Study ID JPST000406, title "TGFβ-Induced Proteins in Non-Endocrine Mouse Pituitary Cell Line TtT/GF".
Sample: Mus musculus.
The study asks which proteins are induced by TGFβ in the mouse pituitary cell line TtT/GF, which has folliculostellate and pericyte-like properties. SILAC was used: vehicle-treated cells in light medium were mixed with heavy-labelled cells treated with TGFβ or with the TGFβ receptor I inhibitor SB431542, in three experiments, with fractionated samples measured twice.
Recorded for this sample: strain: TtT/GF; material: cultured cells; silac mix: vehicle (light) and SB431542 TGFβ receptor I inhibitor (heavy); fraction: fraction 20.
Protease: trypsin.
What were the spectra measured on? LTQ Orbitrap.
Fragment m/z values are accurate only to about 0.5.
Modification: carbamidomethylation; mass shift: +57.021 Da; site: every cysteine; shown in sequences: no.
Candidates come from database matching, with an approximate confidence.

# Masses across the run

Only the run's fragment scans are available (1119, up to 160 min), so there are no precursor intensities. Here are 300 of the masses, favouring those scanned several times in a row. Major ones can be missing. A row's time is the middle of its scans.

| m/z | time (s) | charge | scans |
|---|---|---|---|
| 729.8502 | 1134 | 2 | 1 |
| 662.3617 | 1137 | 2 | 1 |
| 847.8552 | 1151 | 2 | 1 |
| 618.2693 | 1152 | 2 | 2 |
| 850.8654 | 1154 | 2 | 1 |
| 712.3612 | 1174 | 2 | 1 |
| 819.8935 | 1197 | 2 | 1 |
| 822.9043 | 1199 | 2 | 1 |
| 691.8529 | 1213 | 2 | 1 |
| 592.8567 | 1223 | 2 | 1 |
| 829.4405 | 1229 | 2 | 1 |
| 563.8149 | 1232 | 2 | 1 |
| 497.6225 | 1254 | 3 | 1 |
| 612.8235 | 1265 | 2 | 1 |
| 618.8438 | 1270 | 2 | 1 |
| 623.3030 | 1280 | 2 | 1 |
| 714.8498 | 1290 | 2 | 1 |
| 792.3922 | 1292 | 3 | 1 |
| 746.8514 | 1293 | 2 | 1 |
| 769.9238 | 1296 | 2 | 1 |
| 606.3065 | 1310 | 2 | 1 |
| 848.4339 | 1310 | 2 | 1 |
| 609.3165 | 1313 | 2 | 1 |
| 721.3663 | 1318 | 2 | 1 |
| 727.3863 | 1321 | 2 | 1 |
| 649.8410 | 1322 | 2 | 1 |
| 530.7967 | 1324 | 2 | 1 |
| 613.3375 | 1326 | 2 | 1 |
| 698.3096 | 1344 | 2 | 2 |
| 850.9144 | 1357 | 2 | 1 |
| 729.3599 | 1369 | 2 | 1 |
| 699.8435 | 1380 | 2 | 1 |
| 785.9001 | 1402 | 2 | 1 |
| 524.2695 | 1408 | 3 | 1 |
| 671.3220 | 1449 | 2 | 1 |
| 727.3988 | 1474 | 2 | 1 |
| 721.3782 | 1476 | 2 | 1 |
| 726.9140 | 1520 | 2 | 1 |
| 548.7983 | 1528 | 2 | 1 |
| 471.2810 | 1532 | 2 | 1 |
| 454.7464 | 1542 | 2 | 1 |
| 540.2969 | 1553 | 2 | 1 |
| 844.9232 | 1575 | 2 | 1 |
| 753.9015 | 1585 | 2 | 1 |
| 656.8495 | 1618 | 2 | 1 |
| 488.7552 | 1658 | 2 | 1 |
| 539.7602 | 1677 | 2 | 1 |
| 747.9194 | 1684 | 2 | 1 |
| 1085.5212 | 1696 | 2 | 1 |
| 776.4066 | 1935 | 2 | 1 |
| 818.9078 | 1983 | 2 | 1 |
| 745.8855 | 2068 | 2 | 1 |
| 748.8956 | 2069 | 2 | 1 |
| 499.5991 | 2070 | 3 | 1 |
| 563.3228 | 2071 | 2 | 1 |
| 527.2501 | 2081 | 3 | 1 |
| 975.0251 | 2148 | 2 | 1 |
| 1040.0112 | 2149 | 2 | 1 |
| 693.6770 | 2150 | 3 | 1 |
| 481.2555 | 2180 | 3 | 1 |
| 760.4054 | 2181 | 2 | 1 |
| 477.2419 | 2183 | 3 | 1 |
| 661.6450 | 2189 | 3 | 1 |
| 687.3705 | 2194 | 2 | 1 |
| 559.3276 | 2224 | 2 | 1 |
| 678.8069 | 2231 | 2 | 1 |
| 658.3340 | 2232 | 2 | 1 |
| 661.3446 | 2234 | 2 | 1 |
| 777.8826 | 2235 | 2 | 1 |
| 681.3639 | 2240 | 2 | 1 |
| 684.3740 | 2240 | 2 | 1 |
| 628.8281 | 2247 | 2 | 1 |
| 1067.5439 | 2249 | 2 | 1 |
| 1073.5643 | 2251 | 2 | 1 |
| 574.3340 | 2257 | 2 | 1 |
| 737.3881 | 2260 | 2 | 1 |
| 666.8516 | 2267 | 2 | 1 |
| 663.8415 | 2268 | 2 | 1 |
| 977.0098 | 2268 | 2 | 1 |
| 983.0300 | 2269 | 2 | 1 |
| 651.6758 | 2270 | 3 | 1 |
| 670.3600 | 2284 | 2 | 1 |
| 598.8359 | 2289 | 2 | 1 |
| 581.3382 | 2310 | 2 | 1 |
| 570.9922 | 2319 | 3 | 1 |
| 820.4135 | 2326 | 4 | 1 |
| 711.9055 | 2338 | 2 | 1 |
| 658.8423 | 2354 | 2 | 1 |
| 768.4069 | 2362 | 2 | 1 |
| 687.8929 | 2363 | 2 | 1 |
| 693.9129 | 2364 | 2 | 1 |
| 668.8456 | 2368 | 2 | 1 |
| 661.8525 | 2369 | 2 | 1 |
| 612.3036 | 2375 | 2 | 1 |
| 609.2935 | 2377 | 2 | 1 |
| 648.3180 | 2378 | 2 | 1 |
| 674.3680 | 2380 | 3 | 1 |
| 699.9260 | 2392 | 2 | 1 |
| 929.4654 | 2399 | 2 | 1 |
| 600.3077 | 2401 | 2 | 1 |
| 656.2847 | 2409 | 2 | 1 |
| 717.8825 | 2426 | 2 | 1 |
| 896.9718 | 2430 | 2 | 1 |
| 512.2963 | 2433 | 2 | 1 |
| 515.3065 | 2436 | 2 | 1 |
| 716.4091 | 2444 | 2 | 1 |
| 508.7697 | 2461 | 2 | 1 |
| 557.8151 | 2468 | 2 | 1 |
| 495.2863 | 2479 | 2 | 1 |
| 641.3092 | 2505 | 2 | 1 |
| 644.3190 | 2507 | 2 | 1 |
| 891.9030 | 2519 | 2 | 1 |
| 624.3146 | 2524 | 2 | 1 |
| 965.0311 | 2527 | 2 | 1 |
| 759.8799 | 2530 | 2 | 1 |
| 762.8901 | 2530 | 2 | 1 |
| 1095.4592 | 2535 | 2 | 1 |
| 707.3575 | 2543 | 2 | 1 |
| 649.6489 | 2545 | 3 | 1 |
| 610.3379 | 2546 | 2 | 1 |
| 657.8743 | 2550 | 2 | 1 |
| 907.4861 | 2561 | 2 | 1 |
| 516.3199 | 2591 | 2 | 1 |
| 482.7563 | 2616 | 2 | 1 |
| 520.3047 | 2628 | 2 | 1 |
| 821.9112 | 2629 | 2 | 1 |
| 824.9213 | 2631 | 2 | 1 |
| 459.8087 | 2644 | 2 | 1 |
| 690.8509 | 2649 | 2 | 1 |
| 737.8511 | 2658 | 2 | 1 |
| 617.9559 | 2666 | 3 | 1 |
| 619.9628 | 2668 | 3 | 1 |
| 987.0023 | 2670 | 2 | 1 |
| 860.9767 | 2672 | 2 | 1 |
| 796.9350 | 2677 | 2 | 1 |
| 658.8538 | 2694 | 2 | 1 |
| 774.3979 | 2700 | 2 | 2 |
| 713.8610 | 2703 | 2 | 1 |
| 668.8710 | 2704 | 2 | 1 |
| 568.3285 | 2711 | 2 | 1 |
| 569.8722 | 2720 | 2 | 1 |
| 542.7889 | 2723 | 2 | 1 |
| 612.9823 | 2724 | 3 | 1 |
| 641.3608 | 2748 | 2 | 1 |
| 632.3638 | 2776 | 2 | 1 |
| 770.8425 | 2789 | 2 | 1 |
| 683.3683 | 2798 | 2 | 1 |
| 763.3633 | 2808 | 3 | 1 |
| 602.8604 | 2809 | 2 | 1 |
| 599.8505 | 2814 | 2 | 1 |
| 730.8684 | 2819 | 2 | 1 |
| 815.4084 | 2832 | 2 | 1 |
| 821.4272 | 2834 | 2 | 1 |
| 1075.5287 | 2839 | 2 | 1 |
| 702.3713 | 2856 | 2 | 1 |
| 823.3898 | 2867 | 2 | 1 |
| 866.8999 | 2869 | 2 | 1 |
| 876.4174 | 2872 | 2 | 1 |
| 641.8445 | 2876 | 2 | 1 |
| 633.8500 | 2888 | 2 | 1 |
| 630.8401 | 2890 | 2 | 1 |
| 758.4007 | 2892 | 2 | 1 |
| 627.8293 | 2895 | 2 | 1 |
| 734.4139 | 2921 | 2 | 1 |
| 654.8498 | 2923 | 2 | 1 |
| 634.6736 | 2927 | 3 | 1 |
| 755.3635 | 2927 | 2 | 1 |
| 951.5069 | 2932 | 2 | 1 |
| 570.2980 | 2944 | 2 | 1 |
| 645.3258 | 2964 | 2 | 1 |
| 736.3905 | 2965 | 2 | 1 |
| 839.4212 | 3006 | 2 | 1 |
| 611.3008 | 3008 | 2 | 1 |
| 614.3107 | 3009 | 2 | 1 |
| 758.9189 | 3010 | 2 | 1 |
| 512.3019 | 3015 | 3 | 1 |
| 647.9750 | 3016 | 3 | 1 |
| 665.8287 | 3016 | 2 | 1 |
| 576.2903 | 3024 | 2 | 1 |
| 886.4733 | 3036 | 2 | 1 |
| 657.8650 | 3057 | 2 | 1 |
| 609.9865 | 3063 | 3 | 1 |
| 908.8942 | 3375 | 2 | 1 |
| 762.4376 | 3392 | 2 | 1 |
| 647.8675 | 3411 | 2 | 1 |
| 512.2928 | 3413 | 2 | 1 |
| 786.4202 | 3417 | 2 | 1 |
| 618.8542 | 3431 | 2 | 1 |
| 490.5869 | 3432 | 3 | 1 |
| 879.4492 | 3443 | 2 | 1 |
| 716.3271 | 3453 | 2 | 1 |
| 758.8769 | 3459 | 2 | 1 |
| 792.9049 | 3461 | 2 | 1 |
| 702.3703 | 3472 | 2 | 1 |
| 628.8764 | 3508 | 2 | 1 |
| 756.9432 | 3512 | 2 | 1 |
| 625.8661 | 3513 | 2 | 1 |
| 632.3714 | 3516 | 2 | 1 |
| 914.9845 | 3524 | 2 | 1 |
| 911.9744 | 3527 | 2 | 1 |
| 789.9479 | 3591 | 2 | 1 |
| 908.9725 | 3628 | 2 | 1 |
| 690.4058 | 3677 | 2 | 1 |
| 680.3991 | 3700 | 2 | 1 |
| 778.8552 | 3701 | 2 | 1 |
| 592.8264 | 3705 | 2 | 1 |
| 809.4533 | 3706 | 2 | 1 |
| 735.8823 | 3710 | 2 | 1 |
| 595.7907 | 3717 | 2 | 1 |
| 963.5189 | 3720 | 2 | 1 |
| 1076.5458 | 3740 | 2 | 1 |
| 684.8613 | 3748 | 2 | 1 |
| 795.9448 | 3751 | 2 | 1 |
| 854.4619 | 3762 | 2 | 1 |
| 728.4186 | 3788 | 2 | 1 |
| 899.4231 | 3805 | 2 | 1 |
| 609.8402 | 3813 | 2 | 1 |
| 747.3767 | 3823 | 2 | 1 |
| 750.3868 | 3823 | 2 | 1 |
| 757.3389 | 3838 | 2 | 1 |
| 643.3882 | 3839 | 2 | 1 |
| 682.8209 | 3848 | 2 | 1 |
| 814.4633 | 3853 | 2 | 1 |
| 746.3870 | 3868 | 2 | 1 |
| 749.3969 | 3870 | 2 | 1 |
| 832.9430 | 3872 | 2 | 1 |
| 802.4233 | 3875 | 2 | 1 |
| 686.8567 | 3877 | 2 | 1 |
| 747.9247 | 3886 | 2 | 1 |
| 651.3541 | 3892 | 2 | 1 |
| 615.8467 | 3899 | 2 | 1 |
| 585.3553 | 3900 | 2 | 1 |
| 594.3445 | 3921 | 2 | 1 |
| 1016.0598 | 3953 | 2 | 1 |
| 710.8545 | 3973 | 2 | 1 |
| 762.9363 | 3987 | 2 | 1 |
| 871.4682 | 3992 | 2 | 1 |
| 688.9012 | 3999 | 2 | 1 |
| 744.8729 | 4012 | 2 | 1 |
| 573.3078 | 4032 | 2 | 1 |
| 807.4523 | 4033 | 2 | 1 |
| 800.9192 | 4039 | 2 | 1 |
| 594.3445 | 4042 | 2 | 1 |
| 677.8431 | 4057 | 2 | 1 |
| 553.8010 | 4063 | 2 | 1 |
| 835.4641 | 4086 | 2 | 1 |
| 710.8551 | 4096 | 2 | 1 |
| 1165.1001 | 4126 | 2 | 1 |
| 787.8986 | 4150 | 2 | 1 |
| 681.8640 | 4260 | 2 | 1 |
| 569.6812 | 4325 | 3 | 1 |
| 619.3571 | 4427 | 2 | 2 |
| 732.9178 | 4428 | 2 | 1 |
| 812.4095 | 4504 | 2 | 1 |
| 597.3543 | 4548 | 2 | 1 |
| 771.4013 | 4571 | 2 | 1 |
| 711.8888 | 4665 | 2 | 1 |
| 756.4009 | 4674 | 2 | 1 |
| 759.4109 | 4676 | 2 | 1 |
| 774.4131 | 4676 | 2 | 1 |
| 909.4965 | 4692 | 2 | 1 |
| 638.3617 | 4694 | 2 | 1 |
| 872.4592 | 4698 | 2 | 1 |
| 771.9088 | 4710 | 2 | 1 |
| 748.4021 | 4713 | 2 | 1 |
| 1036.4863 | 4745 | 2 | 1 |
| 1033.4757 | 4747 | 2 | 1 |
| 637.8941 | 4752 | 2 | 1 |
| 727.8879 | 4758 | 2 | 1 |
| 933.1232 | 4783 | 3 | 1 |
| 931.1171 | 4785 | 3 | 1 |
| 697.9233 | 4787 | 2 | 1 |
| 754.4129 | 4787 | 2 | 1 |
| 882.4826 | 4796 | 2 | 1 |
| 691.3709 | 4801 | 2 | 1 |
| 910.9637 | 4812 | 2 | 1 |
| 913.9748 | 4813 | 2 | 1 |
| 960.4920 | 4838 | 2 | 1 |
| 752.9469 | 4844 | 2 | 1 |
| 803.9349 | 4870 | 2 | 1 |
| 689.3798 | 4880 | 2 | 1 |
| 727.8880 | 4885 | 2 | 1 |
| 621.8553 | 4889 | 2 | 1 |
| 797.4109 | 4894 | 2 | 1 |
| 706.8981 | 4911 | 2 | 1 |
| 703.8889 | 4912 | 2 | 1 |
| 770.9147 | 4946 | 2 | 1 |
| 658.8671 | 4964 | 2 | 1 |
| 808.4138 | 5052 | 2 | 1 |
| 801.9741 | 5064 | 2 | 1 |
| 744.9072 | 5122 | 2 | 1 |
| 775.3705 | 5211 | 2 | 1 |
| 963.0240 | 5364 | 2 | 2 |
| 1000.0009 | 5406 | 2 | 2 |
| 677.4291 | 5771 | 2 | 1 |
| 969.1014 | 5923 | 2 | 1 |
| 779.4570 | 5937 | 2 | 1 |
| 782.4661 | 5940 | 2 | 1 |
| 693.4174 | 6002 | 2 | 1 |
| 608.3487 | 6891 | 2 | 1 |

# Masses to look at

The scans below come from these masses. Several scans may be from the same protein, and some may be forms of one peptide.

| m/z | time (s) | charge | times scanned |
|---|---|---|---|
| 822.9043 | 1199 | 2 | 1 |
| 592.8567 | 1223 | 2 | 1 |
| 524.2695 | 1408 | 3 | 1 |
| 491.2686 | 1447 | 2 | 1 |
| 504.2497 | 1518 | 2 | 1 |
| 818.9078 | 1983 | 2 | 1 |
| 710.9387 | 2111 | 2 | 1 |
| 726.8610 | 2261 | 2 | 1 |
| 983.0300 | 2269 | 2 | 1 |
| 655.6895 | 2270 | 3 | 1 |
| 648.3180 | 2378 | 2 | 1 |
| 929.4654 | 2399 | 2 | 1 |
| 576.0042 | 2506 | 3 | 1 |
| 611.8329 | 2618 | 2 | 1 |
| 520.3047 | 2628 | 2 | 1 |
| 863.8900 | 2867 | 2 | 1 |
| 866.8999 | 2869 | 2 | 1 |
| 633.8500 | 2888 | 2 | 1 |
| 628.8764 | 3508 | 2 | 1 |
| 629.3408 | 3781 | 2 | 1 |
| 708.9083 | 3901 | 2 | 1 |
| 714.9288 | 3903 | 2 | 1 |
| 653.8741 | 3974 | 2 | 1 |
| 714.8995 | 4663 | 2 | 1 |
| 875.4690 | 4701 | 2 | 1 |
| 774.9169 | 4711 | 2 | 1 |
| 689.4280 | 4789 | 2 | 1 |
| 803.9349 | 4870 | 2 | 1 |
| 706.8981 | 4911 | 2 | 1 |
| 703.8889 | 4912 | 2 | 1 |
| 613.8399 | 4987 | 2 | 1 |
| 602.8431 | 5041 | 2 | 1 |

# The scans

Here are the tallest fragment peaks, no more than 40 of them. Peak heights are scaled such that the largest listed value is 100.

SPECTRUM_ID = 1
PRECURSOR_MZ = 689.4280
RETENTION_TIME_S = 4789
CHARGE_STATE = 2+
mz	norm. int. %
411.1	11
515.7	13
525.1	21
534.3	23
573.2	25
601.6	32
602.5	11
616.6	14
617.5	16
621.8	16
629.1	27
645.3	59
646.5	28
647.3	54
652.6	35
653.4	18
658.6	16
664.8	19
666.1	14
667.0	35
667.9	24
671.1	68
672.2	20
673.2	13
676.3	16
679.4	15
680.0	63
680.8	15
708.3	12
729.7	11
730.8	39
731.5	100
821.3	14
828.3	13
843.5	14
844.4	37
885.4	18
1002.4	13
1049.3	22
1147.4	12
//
Fragment ions: 731.5 = y7 | 844.4 = y8 | 1002.4 = y10 | 534.3 = b5 | 647.3 = b6 | 680.0 = prec-H2O(2+)
Sequences that fit:
  YVISAIPPVLTAK[Label:13C(6)] (less likely, 30%)
  anything else (more likely than not, 70%)
Source protein: Amine oxidase [flavin-containing] A (Maoa, Q64133), if the peptide is right

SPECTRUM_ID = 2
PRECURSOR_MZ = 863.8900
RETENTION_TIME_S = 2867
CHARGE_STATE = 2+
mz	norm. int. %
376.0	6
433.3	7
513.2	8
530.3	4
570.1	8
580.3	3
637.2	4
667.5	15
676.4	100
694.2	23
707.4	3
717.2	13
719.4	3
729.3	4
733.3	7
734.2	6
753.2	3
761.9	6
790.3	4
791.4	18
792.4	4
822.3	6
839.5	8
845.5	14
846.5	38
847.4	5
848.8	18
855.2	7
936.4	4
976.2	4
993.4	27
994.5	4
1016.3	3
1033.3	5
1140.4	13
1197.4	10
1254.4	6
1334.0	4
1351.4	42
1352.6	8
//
Fragment ions: 433.3 = y4 | 580.3 = y5 | 637.2 = y6 | 694.2 = y7 | 822.3 = y8 | 936.4 = y9 | 993.4 = y10 | 1140.4 = y11 | 1197.4 = y12 | 1254.4 = y13 | 1351.4 = y14 | 676.4 = y14(2+) | 733.3 = y15(2+) | 761.9 = y16(2+) | 790.3 = y17(2+) | 530.3 = b6 | 791.4 = b9 | 1033.3 = b11 | 976.2 = y10-NH3 | 667.5 = y14-H2O(2+) | 513.2 = b6-NH3 | 570.1 = b7-NH3 | 717.2 = b8-NH3 | 1016.3 = b11-NH3 | 792.4 = b9 iso1 | 994.5 = y10 iso1
Sequences that fit:
  FGGNPGGFGNQGGFGNSR (almost certain, 99%)
Source protein: TAR DNA-binding protein 43 (Tardbp, Q921F2)

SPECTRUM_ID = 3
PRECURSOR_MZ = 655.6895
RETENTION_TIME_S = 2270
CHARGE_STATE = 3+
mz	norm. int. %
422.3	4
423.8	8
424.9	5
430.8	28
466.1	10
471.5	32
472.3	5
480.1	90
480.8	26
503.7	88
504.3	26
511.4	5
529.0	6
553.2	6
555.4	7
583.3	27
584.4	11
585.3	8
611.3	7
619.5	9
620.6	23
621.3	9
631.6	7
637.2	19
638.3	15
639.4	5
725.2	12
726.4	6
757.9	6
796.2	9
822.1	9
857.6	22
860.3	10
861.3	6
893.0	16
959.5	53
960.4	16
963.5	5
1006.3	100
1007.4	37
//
Fragment ions: 611.3 = y5 | 725.2 = y6 | 796.2 = y7 | 1006.3 = y9 | 503.7 = y9(2+) | 553.2 = y10(2+) | 860.3 = b7 | 430.8 = b7(2+) | 959.5 = b8 | 480.1 = b8(2+) | 529.0 = b9(2+) | 620.6 = b11(2+) | 757.9 = b13(2+) | 822.1 = b14(2+) | 857.6 = b15(2+) | 893.0 = b16(2+) or y16-H2O(2+) | 726.4 = y6 iso1 | 861.3 = b7 iso1 | 960.4 = b8 iso1 | 1007.4 = y9 iso1
Sequences that fit:
  R[Label:13C(6)]QEQIQAVPIANCQAAR[Label:13C(6)] (almost certain, 99%)
Source protein: Plectin (Plec, Q9QXS1)

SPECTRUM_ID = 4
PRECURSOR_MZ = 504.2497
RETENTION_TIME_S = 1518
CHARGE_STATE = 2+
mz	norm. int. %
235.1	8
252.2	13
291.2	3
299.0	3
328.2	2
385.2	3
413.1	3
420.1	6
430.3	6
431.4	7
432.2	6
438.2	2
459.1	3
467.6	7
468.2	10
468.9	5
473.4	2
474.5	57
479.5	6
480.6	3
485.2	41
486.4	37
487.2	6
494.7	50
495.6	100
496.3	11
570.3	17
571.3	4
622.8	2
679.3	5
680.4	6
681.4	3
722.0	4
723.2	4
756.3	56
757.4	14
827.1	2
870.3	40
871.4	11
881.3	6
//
Fragment ions: 328.2 = y2 | 385.2 = y3 | 570.3 = y5 | 756.3 = y6 | 870.3 = y7 | 252.2 = b2 | 438.2 = b3 | 680.4 = b6 | 235.1 = b2-NH3 | 420.1 = b3-H2O | 495.6 = prec-H2O(2+) | 571.3 = y5 iso1 | 681.4 = b6 iso1 | 757.4 = y6 iso1 | 871.4 = y7 iso1
Sequences that fit:
  HNWGQGFR[Label:13C(6)] (almost certain, 99%)
Source protein: Derlin-1 (Derl1, Q99J56)

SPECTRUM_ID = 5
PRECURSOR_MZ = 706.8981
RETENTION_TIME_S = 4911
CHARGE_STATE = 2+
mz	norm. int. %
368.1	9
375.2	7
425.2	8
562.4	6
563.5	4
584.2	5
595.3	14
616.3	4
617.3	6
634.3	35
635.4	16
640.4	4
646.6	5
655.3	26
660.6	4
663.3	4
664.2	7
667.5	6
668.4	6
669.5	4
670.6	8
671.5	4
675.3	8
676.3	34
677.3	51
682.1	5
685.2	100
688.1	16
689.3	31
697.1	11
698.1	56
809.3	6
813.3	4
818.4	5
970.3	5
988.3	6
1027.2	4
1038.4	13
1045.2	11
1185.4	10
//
Fragment ions: 368.1 = y3 | 425.2 = y4 | 595.3 = y6 | 809.3 = y8 | 1038.4 = y10 | 1185.4 = y11 | 375.2 = b3 | 818.4 = b7 | 988.3 = b9 | 1045.2 = b10 | 688.1 = b6-NH3 | 970.3 = b9-H2O | 698.1 = prec-H2O(2+)
Sequences that fit:
  NLFTQTLGLGSQK[Label:13C(6)] (almost certain, 99%)
Source protein: NAD-dependent protein deacetylase sirtuin-2 (Sirt2, Q8VDQ8)

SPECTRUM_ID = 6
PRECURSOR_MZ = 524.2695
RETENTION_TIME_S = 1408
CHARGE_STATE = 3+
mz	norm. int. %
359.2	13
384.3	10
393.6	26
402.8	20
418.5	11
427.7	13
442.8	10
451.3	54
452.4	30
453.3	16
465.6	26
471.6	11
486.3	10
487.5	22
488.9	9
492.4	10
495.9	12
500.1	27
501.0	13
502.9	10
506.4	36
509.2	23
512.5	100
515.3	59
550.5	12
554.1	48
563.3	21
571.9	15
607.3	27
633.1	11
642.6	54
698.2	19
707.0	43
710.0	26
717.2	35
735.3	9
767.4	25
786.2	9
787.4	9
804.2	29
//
Fragment ions: 554.1 = y5 | 717.2 = y6 | 804.2 = y7 | 402.8 = y7(2+) | 563.3 = b6 | 767.4 = b8 | 384.3 = b8(2+) | 427.7 = b9(2+) | 509.2 = b10(2+) | 710.0 = b14(2+) or y14-H2O(2+)
Sequences that fit:
  K[Label:13C(6)]TGQAAGFSYTDANK[Label:13C(6)] (almost certain, 99%)
Source protein: Cytochrome c, somatic (Cycs, P62897)

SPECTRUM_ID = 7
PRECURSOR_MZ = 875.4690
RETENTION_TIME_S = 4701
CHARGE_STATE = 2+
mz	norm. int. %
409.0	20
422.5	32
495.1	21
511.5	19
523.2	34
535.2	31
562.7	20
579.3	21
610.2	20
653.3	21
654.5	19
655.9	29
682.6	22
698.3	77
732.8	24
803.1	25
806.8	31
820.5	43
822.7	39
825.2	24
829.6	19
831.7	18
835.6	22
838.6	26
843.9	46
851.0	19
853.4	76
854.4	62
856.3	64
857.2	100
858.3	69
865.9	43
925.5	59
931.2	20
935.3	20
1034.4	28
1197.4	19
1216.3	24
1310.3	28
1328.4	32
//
Fragment ions: 535.2 = y5 | 698.3 = y6 | 925.5 = y9 | 655.9 = y14(2+) | 825.2 = b8 | 1328.4 = b13 | 935.3 = b10-H2O | 1034.4 = b11-H2O | 1197.4 = b12-H2O
Sequences that fit:
  YLYGTGAVAGVYLPGSR[Label:13C(6)] (about even, 55%)
  anything else (about even, 45%)
Source protein: Plectin (Plec, Q9QXS1), if the peptide is right

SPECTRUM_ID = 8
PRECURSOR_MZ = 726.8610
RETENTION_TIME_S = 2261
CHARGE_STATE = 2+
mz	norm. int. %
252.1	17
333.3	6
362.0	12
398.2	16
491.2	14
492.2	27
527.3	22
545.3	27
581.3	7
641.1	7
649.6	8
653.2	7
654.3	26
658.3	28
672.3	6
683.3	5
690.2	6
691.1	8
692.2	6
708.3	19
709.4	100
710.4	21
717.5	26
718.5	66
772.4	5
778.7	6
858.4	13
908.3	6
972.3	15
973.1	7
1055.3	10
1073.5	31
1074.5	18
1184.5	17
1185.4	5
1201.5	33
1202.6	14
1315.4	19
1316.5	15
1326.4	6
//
Fragment ions: 398.2 = y3 | 545.3 = y4 | 658.3 = y5 | 858.4 = y7 | 972.3 = y8 | 1073.5 = y9 | 1201.5 = y10 | 1315.4 = y11 | 252.1 = b2 | 908.3 = b8 | 1055.3 = b9 | 527.3 = y4-H2O | 641.1 = y5-NH3 | 1184.5 = y10-NH3 | 362.0 = b3-H2O | 717.5 = prec-H2O(2+) | 1074.5 = y9 iso1 | 1185.4 = y10-NH3 iso1 | 1202.6 = y10 iso1 | 1316.5 = y11 iso1
Sequences that fit:
  HNQTNSILFCGR[Label:13C(6)] (almost certain, 99%)
Source protein: R86 (Serpinb9b, Q9DAV6)

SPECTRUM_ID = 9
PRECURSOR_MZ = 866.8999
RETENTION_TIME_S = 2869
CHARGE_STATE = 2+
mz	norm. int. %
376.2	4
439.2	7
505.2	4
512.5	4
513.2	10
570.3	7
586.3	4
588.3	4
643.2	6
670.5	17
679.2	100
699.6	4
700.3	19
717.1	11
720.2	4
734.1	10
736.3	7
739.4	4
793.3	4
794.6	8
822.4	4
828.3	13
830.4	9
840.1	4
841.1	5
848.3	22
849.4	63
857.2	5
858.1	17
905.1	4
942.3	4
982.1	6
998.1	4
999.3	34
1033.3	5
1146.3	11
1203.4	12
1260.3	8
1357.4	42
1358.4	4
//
Compared with scan 2, the neutral mass is about 6.02 Da heavier. Shared peaks include that scan's b11. Shifted by that mass: scan 2's y4 to 439.2, y5 to 586.3, y6 to 643.2, y7 to 700.3, y8 to 828.3.
Fragment ions: 439.2 = y4 | 586.3 = y5 | 643.2 = y6 | 700.3 = y7 | 828.3 = y8 | 942.3 = y9 | 999.3 = y10 | 1146.3 = y11 | 1203.4 = y12 | 1260.3 = y13 | 1357.4 = y14 | 679.2 = y14(2+) | 736.3 = y15(2+) | 793.3 = y17(2+) | 376.2 = b4 | 734.1 = b8 | 905.1 = b10 | 1033.3 = b11 | 513.2 = b6-NH3 | 570.3 = b7-NH3 | 717.1 = b8-NH3 | 1358.4 = y14 iso1
Sequences that fit:
  FGGNPGGFGNQGGFGNSR[Label:13C(6)] (almost certain, 99%)
Source protein: TAR DNA-binding protein 43 (Tardbp, Q921F2)

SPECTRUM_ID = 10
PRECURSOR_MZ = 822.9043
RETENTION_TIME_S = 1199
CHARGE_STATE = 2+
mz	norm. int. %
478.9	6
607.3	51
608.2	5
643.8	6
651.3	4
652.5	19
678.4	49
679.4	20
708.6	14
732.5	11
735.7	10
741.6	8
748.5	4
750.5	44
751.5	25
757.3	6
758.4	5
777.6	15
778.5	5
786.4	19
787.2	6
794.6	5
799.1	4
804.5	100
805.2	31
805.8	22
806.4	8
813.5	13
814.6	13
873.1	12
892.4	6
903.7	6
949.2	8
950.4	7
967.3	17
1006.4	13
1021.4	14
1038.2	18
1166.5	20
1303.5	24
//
Fragment ions: 607.3 = y6 | 678.4 = y7 | 892.4 = y9 | 1006.4 = y10 | 1166.5 = y11 | 1303.5 = y12 | 652.5 = y12(2+) | 708.6 = y13(2+) | 478.9 = b4 | 967.3 = b8 | 1038.2 = b9 | 949.2 = b8-H2O | 1021.4 = b9-NH3 | 608.2 = y6 iso1 | 679.4 = y7 iso1
Sequences that fit:
  NNIHCNTIAPNAGSR[Label:13C(6)] (almost certain, 99%)
Source protein: Peroxisomal multifunctional enzyme type 2 (Hsd17b4, P51660)

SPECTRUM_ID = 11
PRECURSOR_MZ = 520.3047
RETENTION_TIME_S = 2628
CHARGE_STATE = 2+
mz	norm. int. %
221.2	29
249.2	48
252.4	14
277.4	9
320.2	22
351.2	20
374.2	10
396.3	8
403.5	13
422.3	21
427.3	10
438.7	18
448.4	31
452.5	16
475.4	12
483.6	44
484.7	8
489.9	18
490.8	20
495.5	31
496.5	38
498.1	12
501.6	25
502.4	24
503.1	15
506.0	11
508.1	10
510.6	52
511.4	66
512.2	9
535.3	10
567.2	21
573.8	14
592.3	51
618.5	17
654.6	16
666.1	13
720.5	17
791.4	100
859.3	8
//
Fragment ions: 252.4 = y2 | 351.2 = y3 | 422.3 = y4 | 535.3 = y5 | 592.3 = y6 | 720.5 = y7 | 791.4 = y8 | 396.3 = y8(2+) | 249.2 = b2 | 320.2 = b3 | 448.4 = b4 | 618.5 = b6 | 859.3 = b9 | 221.2 = a2 | 511.4 = prec-H2O(2+)
Sequences that fit:
  TFAQGLAVAR[Label:13C(6)] (almost certain, 99%)
Source protein: Glypican-4 (Gpc4, P51655)

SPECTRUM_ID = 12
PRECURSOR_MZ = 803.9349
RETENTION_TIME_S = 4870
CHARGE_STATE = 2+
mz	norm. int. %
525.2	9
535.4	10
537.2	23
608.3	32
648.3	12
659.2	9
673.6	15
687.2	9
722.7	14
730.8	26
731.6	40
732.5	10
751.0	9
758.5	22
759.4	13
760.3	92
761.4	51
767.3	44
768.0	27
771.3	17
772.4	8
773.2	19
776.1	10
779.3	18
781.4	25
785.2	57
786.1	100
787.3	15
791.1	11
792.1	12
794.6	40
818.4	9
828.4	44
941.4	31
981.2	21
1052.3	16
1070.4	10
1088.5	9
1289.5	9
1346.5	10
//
Fragment ions: 537.2 = y5 | 608.3 = y6 | 771.3 = y7 | 828.4 = y8 | 941.4 = y9 | 1088.5 = y10 | 1289.5 = y13 | 1346.5 = y14 | 730.8 = y15(2+) | 779.3 = b8 | 1070.4 = b11 | 648.3 = b7-H2O | 818.4 = b9-H2O | 794.6 = prec-H2O(2+) | 772.4 = y7 iso1
Sequences that fit:
  FLGSGGFIGYAPSLSK[Label:13C(6)] (almost certain, 99%)
Source protein: Procollagen-lysine,2-oxoglutarate 5-dioxygenase 1 (Plod1, Q9R0E2)

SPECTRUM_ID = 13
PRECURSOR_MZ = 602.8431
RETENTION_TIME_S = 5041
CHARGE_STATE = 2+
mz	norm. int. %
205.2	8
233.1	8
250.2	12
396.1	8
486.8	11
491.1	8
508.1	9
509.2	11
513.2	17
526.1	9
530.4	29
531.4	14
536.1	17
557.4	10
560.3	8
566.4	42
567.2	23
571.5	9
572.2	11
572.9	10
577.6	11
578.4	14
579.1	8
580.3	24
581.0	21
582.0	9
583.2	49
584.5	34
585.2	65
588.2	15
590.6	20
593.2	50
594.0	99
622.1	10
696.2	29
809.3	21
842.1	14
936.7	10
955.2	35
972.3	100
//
Fragment ions: 250.2 = y2 | 526.1 = y4 | 583.2 = y5 | 696.2 = y6 | 809.3 = y7 | 972.3 = y8 | 486.8 = y8(2+) | 396.1 = b3 | 622.1 = b5 | 842.1 = b7 | 955.2 = b8 | 508.1 = y4-H2O | 491.1 = b4-H2O | 205.2 = a2 | 509.2 = b4 or y4-NH3 | 594.0 = prec-H2O(2+)
Sequences that fit:
  TMYLLGYIPK[Label:13C(6)] (almost certain, 99%)
Source protein: Coatomer subunit beta' (Copb2, O55029)

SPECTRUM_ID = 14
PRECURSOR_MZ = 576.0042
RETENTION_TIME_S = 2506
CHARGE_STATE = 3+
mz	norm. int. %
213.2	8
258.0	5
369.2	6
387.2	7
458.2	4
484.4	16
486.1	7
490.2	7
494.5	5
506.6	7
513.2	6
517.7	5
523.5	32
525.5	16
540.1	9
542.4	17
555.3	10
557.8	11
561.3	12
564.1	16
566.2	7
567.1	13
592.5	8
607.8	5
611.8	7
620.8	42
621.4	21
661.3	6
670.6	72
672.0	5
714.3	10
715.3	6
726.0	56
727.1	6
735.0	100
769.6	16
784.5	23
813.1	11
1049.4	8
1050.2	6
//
Fragment ions: 567.1 = y5 | 714.3 = y6 | 1049.4 = y9 | 592.5 = y10(2+) | 620.8 = y11(2+) | 670.6 = y12(2+) | 735.0 = y13(2+) | 490.2 = y13(3+) | 784.5 = y14(2+) | 523.5 = y14(3+) | 813.1 = y15(2+) | 542.4 = y15(3+) | 258.0 = b3 | 486.1 = b5 | 506.6 = b10(2+) | 611.8 = y11-H2O(2+) | 661.3 = y12-H2O(2+) | 726.0 = y13-H2O(2+) | 525.5 = y9(2+) or b15(3+) | 715.3 = y6 iso1 | 1050.2 = y9 iso1
Sequences that fit:
  TGVEVGK[Label:13C(6)]PTHFTVLTK[Label:13C(6)] (almost certain, 99%)
Source protein: Filamin-C (Flnc, Q8VHX6)

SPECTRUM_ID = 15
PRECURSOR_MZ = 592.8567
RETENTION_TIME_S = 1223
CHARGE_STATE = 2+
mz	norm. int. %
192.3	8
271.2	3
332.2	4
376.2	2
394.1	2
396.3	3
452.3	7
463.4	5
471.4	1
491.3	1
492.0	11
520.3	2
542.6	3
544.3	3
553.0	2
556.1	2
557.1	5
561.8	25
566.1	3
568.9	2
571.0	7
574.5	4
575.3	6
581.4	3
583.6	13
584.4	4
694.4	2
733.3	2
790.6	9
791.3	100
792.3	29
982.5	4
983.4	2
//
Fragment ions: 452.3 = y4 | 581.4 = y5 | 791.3 = y7 | 396.3 = y7(2+) | 982.5 = y9 | 492.0 = y9(2+) | 394.1 = b4 | 491.3 = b5 | 733.3 = b7 | 376.2 = b4-H2O | 583.6 = prec-H2O(2+) | 792.3 = y7 iso1 | 983.4 = y9 iso1
Sequences that fit:
  TTGK[Label:13C(6)]PIEASIR[Label:13C(6)] (almost certain, 99%)
Source protein: Annexin A6 (Anxa6, P14824)

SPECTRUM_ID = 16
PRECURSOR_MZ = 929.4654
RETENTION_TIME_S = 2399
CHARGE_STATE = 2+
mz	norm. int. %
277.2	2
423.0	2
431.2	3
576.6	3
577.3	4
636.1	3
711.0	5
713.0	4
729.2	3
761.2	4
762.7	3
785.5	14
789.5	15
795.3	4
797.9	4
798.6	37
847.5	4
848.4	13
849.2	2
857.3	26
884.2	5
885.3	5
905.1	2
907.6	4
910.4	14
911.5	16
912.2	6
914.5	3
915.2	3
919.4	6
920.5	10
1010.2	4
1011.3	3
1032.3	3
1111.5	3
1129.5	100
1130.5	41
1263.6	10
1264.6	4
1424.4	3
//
Fragment ions: 431.2 = y3 | 761.2 = y6 | 848.4 = y7 | 919.4 = y8 | 1032.3 = y9 | 1129.5 = y10 | 1263.6 = y11 | 798.6 = y14(2+) | 729.2 = b6 | 1111.5 = y10-H2O | 789.5 = y14-H2O(2+) | 577.3 = b5-H2O | 911.5 = a8 | 920.5 = prec-H2O(2+) | 849.2 = y7 iso1 | 1130.5 = y10 iso1 | 1264.6 = y11 iso1
Sequences that fit:
  FDATCK[Label:13C(6)]PLASTTQYSR[Label:13C(6)] (almost certain, 99%)
Source protein: Myoferlin (Myof, Q69ZN7)

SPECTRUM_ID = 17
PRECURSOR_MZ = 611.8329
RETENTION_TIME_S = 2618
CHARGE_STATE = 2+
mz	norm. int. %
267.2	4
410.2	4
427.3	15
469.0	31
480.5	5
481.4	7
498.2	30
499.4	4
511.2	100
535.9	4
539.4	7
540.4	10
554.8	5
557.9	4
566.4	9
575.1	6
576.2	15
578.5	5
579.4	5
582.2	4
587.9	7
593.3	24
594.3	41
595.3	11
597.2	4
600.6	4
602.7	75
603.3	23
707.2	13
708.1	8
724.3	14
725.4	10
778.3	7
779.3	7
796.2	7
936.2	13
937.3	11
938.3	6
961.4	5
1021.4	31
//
Fragment ions: 267.2 = y2 | 427.3 = y3 | 498.2 = y4 | 724.3 = y6 | 1021.4 = y9 | 511.2 = y9(2+) | 554.8 = y10(2+) | 796.2 = b8 | 410.2 = y3-NH3 | 593.3 = y5-H2O | 778.3 = b8-H2O | 594.3 = b6-H2O or y5-NH3 | 707.2 = b7-H2O or y6-NH3 | 602.7 = prec-H2O(2+)
Sequences that fit:
  NSPSLLIACNK[Label:13C(6)] (almost certain, 99%)
Source protein: Signal recognition particle receptor subunit beta (Srprb, P47758)

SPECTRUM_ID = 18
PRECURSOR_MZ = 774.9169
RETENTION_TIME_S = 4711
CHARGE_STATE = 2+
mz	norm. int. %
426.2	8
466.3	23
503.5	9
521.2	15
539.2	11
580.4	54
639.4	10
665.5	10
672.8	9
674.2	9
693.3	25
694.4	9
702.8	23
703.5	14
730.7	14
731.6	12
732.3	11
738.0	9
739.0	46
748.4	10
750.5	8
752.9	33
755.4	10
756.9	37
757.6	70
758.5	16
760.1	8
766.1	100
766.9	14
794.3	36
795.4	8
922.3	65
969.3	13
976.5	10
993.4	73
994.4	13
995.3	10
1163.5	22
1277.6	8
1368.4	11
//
Fragment ions: 580.4 = y4 | 693.3 = y5 | 794.3 = y6 | 922.3 = y7 | 993.4 = y8 | 1163.5 = y10 | 1277.6 = y11 | 639.4 = y11(2+) | 755.4 = b8 | 969.3 = b10 | 1368.4 = b13 | 976.5 = y8-NH3 | 426.2 = b5-NH3 | 539.2 = b6-NH3 | 766.1 = prec-H2O(2+) | 694.4 = y5 iso1 | 795.4 = y6 iso1 | 994.4 = y8 iso1
Sequences that fit:
  SPSNGLAQTLNWVR[Label:13C(6)] (almost certain, 99%)
Source protein: Lipase maturation factor 2 (Lmf2, Q8C3X8)

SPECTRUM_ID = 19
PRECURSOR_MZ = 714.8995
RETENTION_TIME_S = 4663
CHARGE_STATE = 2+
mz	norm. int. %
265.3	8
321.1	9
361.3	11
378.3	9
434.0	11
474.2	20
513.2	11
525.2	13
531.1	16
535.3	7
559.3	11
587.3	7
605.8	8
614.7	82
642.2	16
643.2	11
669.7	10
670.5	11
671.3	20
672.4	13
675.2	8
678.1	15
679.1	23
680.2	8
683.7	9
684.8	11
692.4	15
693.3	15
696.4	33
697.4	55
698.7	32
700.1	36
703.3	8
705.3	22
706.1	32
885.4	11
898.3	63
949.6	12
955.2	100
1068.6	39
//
Fragment ions: 587.3 = y5 | 700.1 = y6 | 898.3 = y8 | 1068.6 = y10 | 535.3 = y10(2+) | 614.7 = y11(2+) | 671.3 = y12(2+) | 531.1 = b5 | 605.8 = y11-H2O(2+) | 513.2 = b5-H2O | 474.2 = y4 or b4 | 955.2 = y9 or b9 | 706.1 = prec-H2O(2+)
Sequences that fit:
  SLCLGPTLIYSAK[Label:13C(6)] (almost certain, 99%)
Source protein: Succinate dehydrogenase cytochrome b560 subunit, mitochondrial (Sdhc, Q9CZB0)

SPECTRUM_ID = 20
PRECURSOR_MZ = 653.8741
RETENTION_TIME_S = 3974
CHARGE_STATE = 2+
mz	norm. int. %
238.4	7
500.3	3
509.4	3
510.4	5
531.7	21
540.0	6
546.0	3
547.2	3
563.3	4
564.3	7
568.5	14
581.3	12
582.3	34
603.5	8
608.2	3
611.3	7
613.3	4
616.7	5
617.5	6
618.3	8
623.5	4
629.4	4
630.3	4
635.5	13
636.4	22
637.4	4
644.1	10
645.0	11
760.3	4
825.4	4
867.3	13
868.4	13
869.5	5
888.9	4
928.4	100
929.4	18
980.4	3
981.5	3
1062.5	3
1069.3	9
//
Fragment ions: 500.3 = y4 | 613.3 = y5 | 760.3 = y6 | 928.4 = y8 | 1062.5 = y9 | 531.7 = y9(2+) | 1069.3 = b9 | 645.0 = prec-H2O(2+) | 929.4 = y8 iso1
Sequences that fit:
  MLK[Label:13C(6)]PAFIFDGR[Label:13C(6)] (almost certain, 99%)
Source protein: UDP-glucose 6-dehydrogenase (Ugdh, O70475)

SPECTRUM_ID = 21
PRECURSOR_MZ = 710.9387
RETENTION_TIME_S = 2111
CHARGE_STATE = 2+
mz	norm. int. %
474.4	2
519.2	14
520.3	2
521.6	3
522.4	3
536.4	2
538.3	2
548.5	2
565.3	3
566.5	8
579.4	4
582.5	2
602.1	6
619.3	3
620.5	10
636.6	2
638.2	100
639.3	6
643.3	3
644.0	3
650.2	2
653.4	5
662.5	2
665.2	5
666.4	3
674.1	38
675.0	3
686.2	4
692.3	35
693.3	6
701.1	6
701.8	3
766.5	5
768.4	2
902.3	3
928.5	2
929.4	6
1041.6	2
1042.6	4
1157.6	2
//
Fragment ions: 519.2 = y4 | 653.4 = y5 | 766.5 = y6 | 929.4 = y7 | 1042.6 = y8 | 579.4 = y9(2+) | 644.0 = y10(2+) | 768.4 = b6 | 902.3 = b7 | 638.2 = b5-NH3 | 520.3 = y4 iso1 | 639.3 = b5-NH3 iso1
Sequences that fit:
  K[Label:13C(6)]EDLYLK[Label:13C(6)]PIQR[Label:13C(6)] (almost certain, 99%)
Source protein: Elongation factor 2 (Eef2, P58252)

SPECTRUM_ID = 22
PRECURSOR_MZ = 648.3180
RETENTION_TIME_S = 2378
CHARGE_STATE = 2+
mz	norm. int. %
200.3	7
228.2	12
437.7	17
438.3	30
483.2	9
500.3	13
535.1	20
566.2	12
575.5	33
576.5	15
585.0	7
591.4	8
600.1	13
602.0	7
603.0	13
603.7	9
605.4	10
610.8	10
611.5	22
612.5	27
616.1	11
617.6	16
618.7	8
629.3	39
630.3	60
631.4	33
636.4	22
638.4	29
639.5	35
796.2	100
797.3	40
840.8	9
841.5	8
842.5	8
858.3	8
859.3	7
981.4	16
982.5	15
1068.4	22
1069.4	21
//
Fragment ions: 438.3 = y3 | 585.0 = y4 | 796.2 = y6 | 981.4 = y8 | 1068.4 = y9 | 535.1 = y9(2+) | 591.4 = y10(2+) | 228.2 = b2 | 500.3 = b5 | 858.3 = b8 | 483.2 = b5-NH3 | 200.3 = a2 | 639.5 = prec-H2O(2+) | 797.3 = y6 iso1
Sequences that fit:
  NLSGQPNFPCR[Label:13C(6)] (almost certain, 99%)
Source protein: Transmembrane 9 superfamily member 3 (Tm9sf3, Q9ET30)

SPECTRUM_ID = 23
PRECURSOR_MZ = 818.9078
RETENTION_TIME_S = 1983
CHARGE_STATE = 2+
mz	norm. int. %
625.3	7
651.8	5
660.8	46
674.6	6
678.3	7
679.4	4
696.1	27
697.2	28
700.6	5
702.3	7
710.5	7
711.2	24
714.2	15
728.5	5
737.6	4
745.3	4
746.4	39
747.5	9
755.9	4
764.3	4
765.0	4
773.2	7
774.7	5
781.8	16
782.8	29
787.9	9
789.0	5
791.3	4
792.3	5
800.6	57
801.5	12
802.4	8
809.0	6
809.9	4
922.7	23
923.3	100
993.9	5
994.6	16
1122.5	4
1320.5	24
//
Fragment ions: 923.3 = y9 | 994.6 = y10 | 1122.5 = y12 | 1320.5 = y14 | 660.8 = y14(2+) | 714.2 = b8 | 625.3 = b7-H2O | 696.1 = b8-H2O | 697.2 = b8-NH3 | 711.2 = y7-H2O or y15(2+)
Sequences that fit:
  NTTPTGAAPPAGMTSTR[Label:13C(6)] (highly likely, 90%)
Source protein: Microtubule-associated protein 4 (Map4, P27546)

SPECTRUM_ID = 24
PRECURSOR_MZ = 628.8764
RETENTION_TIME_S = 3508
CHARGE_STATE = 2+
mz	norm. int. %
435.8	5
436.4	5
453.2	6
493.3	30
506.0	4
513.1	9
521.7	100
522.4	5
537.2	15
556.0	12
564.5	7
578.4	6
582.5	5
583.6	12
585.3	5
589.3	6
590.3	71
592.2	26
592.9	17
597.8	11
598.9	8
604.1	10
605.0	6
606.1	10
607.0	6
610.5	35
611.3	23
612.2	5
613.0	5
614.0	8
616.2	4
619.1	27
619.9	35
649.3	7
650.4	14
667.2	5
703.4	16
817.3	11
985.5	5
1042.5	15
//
Fragment ions: 493.3 = y4 | 590.3 = y5 | 703.4 = y6 | 817.3 = y7 | 985.5 = y9 | 1042.5 = y10 | 521.7 = y10(2+) | 578.4 = y11(2+) | 667.2 = b7 | 537.2 = b6-NH3 | 649.3 = b7-H2O | 650.4 = b7-NH3 | 619.9 = prec-H2O(2+)
Sequences that fit:
  TLGPANLPLAQR[Label:13C(6)] (almost certain, 99%)
Source protein: Angiotensin-converting enzyme (Ace, P09470)

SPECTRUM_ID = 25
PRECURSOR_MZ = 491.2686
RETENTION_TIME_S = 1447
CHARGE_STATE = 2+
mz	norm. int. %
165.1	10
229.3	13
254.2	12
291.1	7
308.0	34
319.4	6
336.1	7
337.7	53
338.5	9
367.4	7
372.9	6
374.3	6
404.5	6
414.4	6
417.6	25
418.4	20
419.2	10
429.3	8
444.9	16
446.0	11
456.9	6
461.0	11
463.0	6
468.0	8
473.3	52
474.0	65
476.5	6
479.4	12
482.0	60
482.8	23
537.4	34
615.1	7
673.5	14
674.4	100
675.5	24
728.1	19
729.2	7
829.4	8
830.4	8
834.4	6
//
Fragment ions: 254.2 = y2 | 367.4 = y3 | 537.4 = y5 | 674.4 = y6 | 337.7 = y6(2+) | 834.4 = y7 | 417.6 = y7(2+) | 308.0 = b2 | 615.1 = b5 | 829.4 = b7 | 482.0 = prec-H2O(2+) | 675.5 = y6 iso1
Sequences that fit:
  FCHGILTK[Label:13C(6)] (almost certain, 99%)
Source protein: Golgi apparatus protein 1 (Glg1, Q61543)

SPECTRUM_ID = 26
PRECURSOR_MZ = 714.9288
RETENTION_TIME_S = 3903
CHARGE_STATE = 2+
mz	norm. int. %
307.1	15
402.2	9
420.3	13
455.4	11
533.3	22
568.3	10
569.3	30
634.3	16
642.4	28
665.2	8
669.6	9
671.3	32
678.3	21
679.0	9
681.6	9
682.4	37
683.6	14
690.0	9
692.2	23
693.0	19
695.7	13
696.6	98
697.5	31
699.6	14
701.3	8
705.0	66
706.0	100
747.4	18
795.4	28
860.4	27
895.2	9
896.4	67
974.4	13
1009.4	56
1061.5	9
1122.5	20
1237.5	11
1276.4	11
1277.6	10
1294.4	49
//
Fragment ions: 455.4 = y4 | 569.3 = y5 | 682.4 = y6 | 795.4 = y7 | 896.4 = y8 | 1009.4 = y9 | 1122.5 = y10 | 1237.5 = y11 | 1294.4 = y12 | 307.1 = b3 | 420.3 = b4 | 533.3 = b5 | 634.3 = b6 | 747.4 = b7 | 860.4 = b8 | 974.4 = b9 | 1061.5 = b10 | 665.2 = y6-NH3 | 402.2 = b4-H2O | 706.0 = prec-H2O(2+)
Sequences that fit:
  K[Label:13C(6)]GDILTLLNSTNK[Label:13C(6)] (almost certain, 99%)
Source protein: Spectrin alpha chain, non-erythrocytic 1 (Sptan1, P16546)

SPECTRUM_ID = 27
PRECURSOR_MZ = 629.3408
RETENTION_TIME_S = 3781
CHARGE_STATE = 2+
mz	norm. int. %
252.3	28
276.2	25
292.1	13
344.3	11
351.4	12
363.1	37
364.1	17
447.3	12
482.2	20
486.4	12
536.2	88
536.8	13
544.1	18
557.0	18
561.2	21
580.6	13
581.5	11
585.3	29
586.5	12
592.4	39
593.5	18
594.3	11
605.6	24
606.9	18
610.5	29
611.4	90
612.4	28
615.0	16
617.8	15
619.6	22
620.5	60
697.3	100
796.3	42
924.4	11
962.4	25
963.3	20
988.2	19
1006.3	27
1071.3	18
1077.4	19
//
Fragment ions: 252.3 = y2 | 351.4 = y3 | 482.2 = y4 | 610.5 = y5 | 697.3 = y6 | 796.3 = y7 | 924.4 = y8 | 1071.3 = y9 | 536.2 = y9(2+) | 561.2 = b5 | 1006.3 = b9 | 1077.4 = b10 | 544.1 = b5-NH3 | 620.5 = prec-H2O(2+)
Sequences that fit:
  SVFQVSQMVAR[Label:13C(6)] (almost certain, 99%)
Source protein: Carbonyl reductase [NADPH] 2 (Cbr2, P08074)

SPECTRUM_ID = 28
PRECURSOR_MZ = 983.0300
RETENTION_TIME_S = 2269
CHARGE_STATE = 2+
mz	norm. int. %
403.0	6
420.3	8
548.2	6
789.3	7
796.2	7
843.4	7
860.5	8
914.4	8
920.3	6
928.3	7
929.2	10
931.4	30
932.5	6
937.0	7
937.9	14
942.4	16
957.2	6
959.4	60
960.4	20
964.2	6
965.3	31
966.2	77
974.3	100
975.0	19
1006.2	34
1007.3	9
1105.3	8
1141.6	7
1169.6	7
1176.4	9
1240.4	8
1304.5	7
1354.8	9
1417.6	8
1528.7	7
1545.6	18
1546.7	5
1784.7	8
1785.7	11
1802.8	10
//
The same neutral mass as scan 3, in a different charge state and at about the same time. The peaks in common include scan 3's b7, b8, y7 and y9.
Fragment ions: 796.2 = y7 | 1006.2 = y9 | 1105.3 = y10 | 1176.4 = y11 | 1304.5 = y12 | 1417.6 = y13 | 1545.6 = y14 | 1802.8 = y16 | 548.2 = b4 | 789.3 = b6 | 860.5 = b7 | 959.4 = b8 | 1169.6 = b10 | 1240.4 = b11 | 1354.8 = b12 | 1784.7 = b16 | 1528.7 = y14-NH3 | 1785.7 = y16-NH3 | 403.0 = b3-NH3 | 843.4 = b7-NH3 | 942.4 = b8-NH3 | 931.4 = a8 | 1141.6 = a10 | 960.4 = b8 iso1 | 1007.3 = y9 iso1 | 1546.7 = y14 iso1
Sequences that fit:
  R[Label:13C(6)]QEQIQAVPIANCQAAR[Label:13C(6)] (almost certain, 99%)
Source protein: Plectin (Plec, Q9QXS1)

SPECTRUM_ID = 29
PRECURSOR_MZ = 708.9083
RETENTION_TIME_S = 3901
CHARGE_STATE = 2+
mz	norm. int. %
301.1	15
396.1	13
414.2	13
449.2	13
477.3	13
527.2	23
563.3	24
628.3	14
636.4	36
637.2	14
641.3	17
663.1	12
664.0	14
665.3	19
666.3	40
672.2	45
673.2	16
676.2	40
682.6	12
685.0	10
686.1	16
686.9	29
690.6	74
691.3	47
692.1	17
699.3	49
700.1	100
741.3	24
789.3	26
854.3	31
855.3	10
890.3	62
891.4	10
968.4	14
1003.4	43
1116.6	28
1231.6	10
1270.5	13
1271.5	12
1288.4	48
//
Fragment ions: 449.2 = y4 | 563.3 = y5 | 676.2 = y6 | 789.3 = y7 | 890.3 = y8 | 1003.4 = y9 | 1116.6 = y10 | 1231.6 = y11 | 301.1 = b3 | 414.2 = b4 | 527.2 = b5 | 628.3 = b6 | 741.3 = b7 | 854.3 = b8 | 968.4 = b9 | 1270.5 = b12 | 396.1 = b4-H2O | 700.1 = prec-H2O(2+) | 855.3 = b8 iso1 | 891.4 = y8 iso1 | 1271.5 = b12 iso1
Sequences that fit:
  KGDILTLLNSTNK (almost certain, 99%)
Source protein: Spectrin alpha chain, non-erythrocytic 1 (Sptan1, P16546)

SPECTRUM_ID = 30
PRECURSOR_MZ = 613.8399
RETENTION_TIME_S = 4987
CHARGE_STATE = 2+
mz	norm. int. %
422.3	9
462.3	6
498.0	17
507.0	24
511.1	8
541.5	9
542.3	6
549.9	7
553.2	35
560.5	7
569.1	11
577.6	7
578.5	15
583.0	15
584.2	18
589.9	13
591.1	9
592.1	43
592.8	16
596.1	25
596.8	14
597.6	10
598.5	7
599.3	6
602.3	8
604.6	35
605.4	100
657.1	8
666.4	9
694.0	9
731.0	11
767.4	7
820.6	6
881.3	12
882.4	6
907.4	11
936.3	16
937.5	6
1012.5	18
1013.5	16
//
Fragment ions: 422.3 = y3 | 553.2 = y4 | 666.4 = y5 | 767.4 = y6 | 881.3 = y7 | 1012.5 = y8 | 507.0 = y8(2+) | 604.6 = prec-H2O(2+) | 882.4 = y7 iso1
Sequences that fit:
  TLMNTIMQLR[Label:13C(6)] (almost certain, 99%)
Source protein: SWI/SNF-related matrix-associated actin-dependent regulator of chromatin subfamily A member 2 (Smarca2, Q6DIC0) (or a close relative)

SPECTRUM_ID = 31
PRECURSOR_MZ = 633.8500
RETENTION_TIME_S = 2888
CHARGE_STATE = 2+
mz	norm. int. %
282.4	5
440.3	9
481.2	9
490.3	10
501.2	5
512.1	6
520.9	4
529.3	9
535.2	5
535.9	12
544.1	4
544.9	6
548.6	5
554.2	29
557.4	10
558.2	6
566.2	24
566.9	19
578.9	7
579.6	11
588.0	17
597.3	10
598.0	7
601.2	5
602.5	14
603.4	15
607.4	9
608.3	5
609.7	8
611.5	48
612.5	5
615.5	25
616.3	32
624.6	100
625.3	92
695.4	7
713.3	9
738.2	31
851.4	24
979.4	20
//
Fragment ions: 440.3 = y4 | 554.2 = y5 | 738.2 = y7 | 851.4 = y8 | 979.4 = y9 | 490.3 = y9(2+) | 529.3 = b4 | 713.3 = b6 | 481.2 = y9-H2O(2+) | 512.1 = b4-NH3 | 695.4 = b6-H2O | 501.2 = a4 | 624.6 = prec-H2O(2+)
Sequences that fit:
  WTQLLANSATR[Label:13C(6)] (almost certain, 99%)
Source protein: Spectrin alpha chain, non-erythrocytic 1 (Sptan1, P16546)

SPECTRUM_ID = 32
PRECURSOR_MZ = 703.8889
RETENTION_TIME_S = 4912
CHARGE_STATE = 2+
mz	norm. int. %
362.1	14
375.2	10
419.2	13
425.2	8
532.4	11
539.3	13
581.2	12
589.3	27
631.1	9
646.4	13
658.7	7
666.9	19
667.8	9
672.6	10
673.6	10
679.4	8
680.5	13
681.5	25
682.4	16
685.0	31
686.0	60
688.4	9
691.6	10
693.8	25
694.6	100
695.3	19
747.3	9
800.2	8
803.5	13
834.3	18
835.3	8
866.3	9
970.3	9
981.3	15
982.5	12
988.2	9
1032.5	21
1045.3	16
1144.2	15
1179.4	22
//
Compared with scan 5, the neutral mass is about 6.02 Da lighter. Recurring here: that scan's b3 and b10. Shifted by that mass: scan 5's y3 to 362.1, y4 to 419.2, y6 to 589.3, y8 to 803.5, y10 to 1032.5.
Fragment ions: 362.1 = y3 | 419.2 = y4 | 532.4 = y5 | 589.3 = y6 | 803.5 = y8 | 1032.5 = y10 | 1179.4 = y11 | 375.2 = b3 | 1045.3 = b10 | 688.4 = b6-NH3 | 800.2 = b7-H2O | 694.6 = prec-H2O(2+)
Sequences that fit:
  NLFTQTLGLGSQK (almost certain, 99%)
Source protein: NAD-dependent protein deacetylase sirtuin-2 (Sirt2, Q8VDQ8)

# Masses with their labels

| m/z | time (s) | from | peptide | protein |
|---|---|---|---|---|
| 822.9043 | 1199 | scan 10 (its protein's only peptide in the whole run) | NNIHCNTIAPNAGSR[Label:13C(6)] | Hsd17b4 (rests on one peptide) |
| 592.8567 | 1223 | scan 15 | TTGK[Label:13C(6)]PIEASIR[Label:13C(6)] | Anxa6 |
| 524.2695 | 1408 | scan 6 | K[Label:13C(6)]TGQAAGFSYTDANK[Label:13C(6)] | Cycs |
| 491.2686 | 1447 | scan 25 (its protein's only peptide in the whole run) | FCHGILTK[Label:13C(6)] | Glg1 (rests on one peptide) |
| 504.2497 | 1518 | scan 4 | HNWGQGFR[Label:13C(6)] | Derl1 |
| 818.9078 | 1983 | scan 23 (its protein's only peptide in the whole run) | NTTPTGAAPPAGMTSTR[Label:13C(6)] | Map4 (rests on one peptide) |
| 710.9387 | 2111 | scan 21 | K[Label:13C(6)]EDLYLK[Label:13C(6)]PIQR[Label:13C(6)] | Eef2 |
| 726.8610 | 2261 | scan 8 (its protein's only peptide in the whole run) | HNQTNSILFCGR[Label:13C(6)] | Serpinb9b (rests on one peptide) |
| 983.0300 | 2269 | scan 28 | R[Label:13C(6)]QEQIQAVPIANCQAAR[Label:13C(6)] | Plec |
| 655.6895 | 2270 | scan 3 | R[Label:13C(6)]QEQIQAVPIANCQAAR[Label:13C(6)] | Plec |
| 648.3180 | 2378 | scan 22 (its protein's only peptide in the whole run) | NLSGQPNFPCR[Label:13C(6)] | Tm9sf3 (rests on one peptide) |
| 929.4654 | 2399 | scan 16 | FDATCK[Label:13C(6)]PLASTTQYSR[Label:13C(6)] | Myof |
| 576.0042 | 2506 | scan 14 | TGVEVGK[Label:13C(6)]PTHFTVLTK[Label:13C(6)] | Flnc |
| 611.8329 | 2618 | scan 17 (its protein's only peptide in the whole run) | NSPSLLIACNK[Label:13C(6)] | Srprb (rests on one peptide) |
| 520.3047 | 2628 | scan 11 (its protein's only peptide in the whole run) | TFAQGLAVAR[Label:13C(6)] | Gpc4 (rests on one peptide) |
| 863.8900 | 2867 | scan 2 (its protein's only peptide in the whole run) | FGGNPGGFGNQGGFGNSR | Tardbp (rests on one peptide) |
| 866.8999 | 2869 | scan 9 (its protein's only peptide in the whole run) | FGGNPGGFGNQGGFGNSR[Label:13C(6)] | Tardbp (rests on one peptide) |
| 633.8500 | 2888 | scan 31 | WTQLLANSATR[Label:13C(6)] | Sptan1 |
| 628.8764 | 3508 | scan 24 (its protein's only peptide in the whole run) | TLGPANLPLAQR[Label:13C(6)] | Ace (rests on one peptide) |
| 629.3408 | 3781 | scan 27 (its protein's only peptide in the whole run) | SVFQVSQMVAR[Label:13C(6)] | Cbr2 (rests on one peptide) |
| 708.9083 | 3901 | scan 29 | KGDILTLLNSTNK | Sptan1 |
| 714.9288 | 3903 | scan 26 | K[Label:13C(6)]GDILTLLNSTNK[Label:13C(6)] | Sptan1 |
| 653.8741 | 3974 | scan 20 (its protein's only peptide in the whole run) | MLK[Label:13C(6)]PAFIFDGR[Label:13C(6)] | Ugdh (rests on one peptide) |
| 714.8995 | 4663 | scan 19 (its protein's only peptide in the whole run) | SLCLGPTLIYSAK[Label:13C(6)] | Sdhc (rests on one peptide) |
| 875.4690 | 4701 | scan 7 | YLYGTGAVAGVYLPGSR[Label:13C(6)] (uncertain) | Plec, if the peptide is right |
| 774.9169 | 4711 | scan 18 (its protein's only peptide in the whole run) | SPSNGLAQTLNWVR[Label:13C(6)] | Lmf2 (rests on one peptide) |
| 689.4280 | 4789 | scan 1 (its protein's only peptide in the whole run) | YVISAIPPVLTAK[Label:13C(6)] (only a guess) | Maoa, if the peptide is right (rests on one peptide) |
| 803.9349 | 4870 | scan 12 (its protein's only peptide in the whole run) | FLGSGGFIGYAPSLSK[Label:13C(6)] | Plod1 (rests on one peptide) |
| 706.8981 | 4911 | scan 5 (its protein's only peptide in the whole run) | NLFTQTLGLGSQK[Label:13C(6)] | Sirt2 (rests on one peptide) |
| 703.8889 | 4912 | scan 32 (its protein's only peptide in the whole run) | NLFTQTLGLGSQK | Sirt2 (rests on one peptide) |
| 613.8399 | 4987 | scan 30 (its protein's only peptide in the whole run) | TLMNTIMQLR[Label:13C(6)] | Smarca2 (or a close relative) (rests on one peptide) |
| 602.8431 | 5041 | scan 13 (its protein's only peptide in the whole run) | TMYLLGYIPK[Label:13C(6)] | Copb2 (rests on one peptide) |

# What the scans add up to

- Scans 26, 29 and 31: 2 peptides of Spectrin alpha chain, non-erythrocytic 1 (Sptan1, P16546). These scans cover residues 990-1002 and 2065-2075 of its 2472 residues.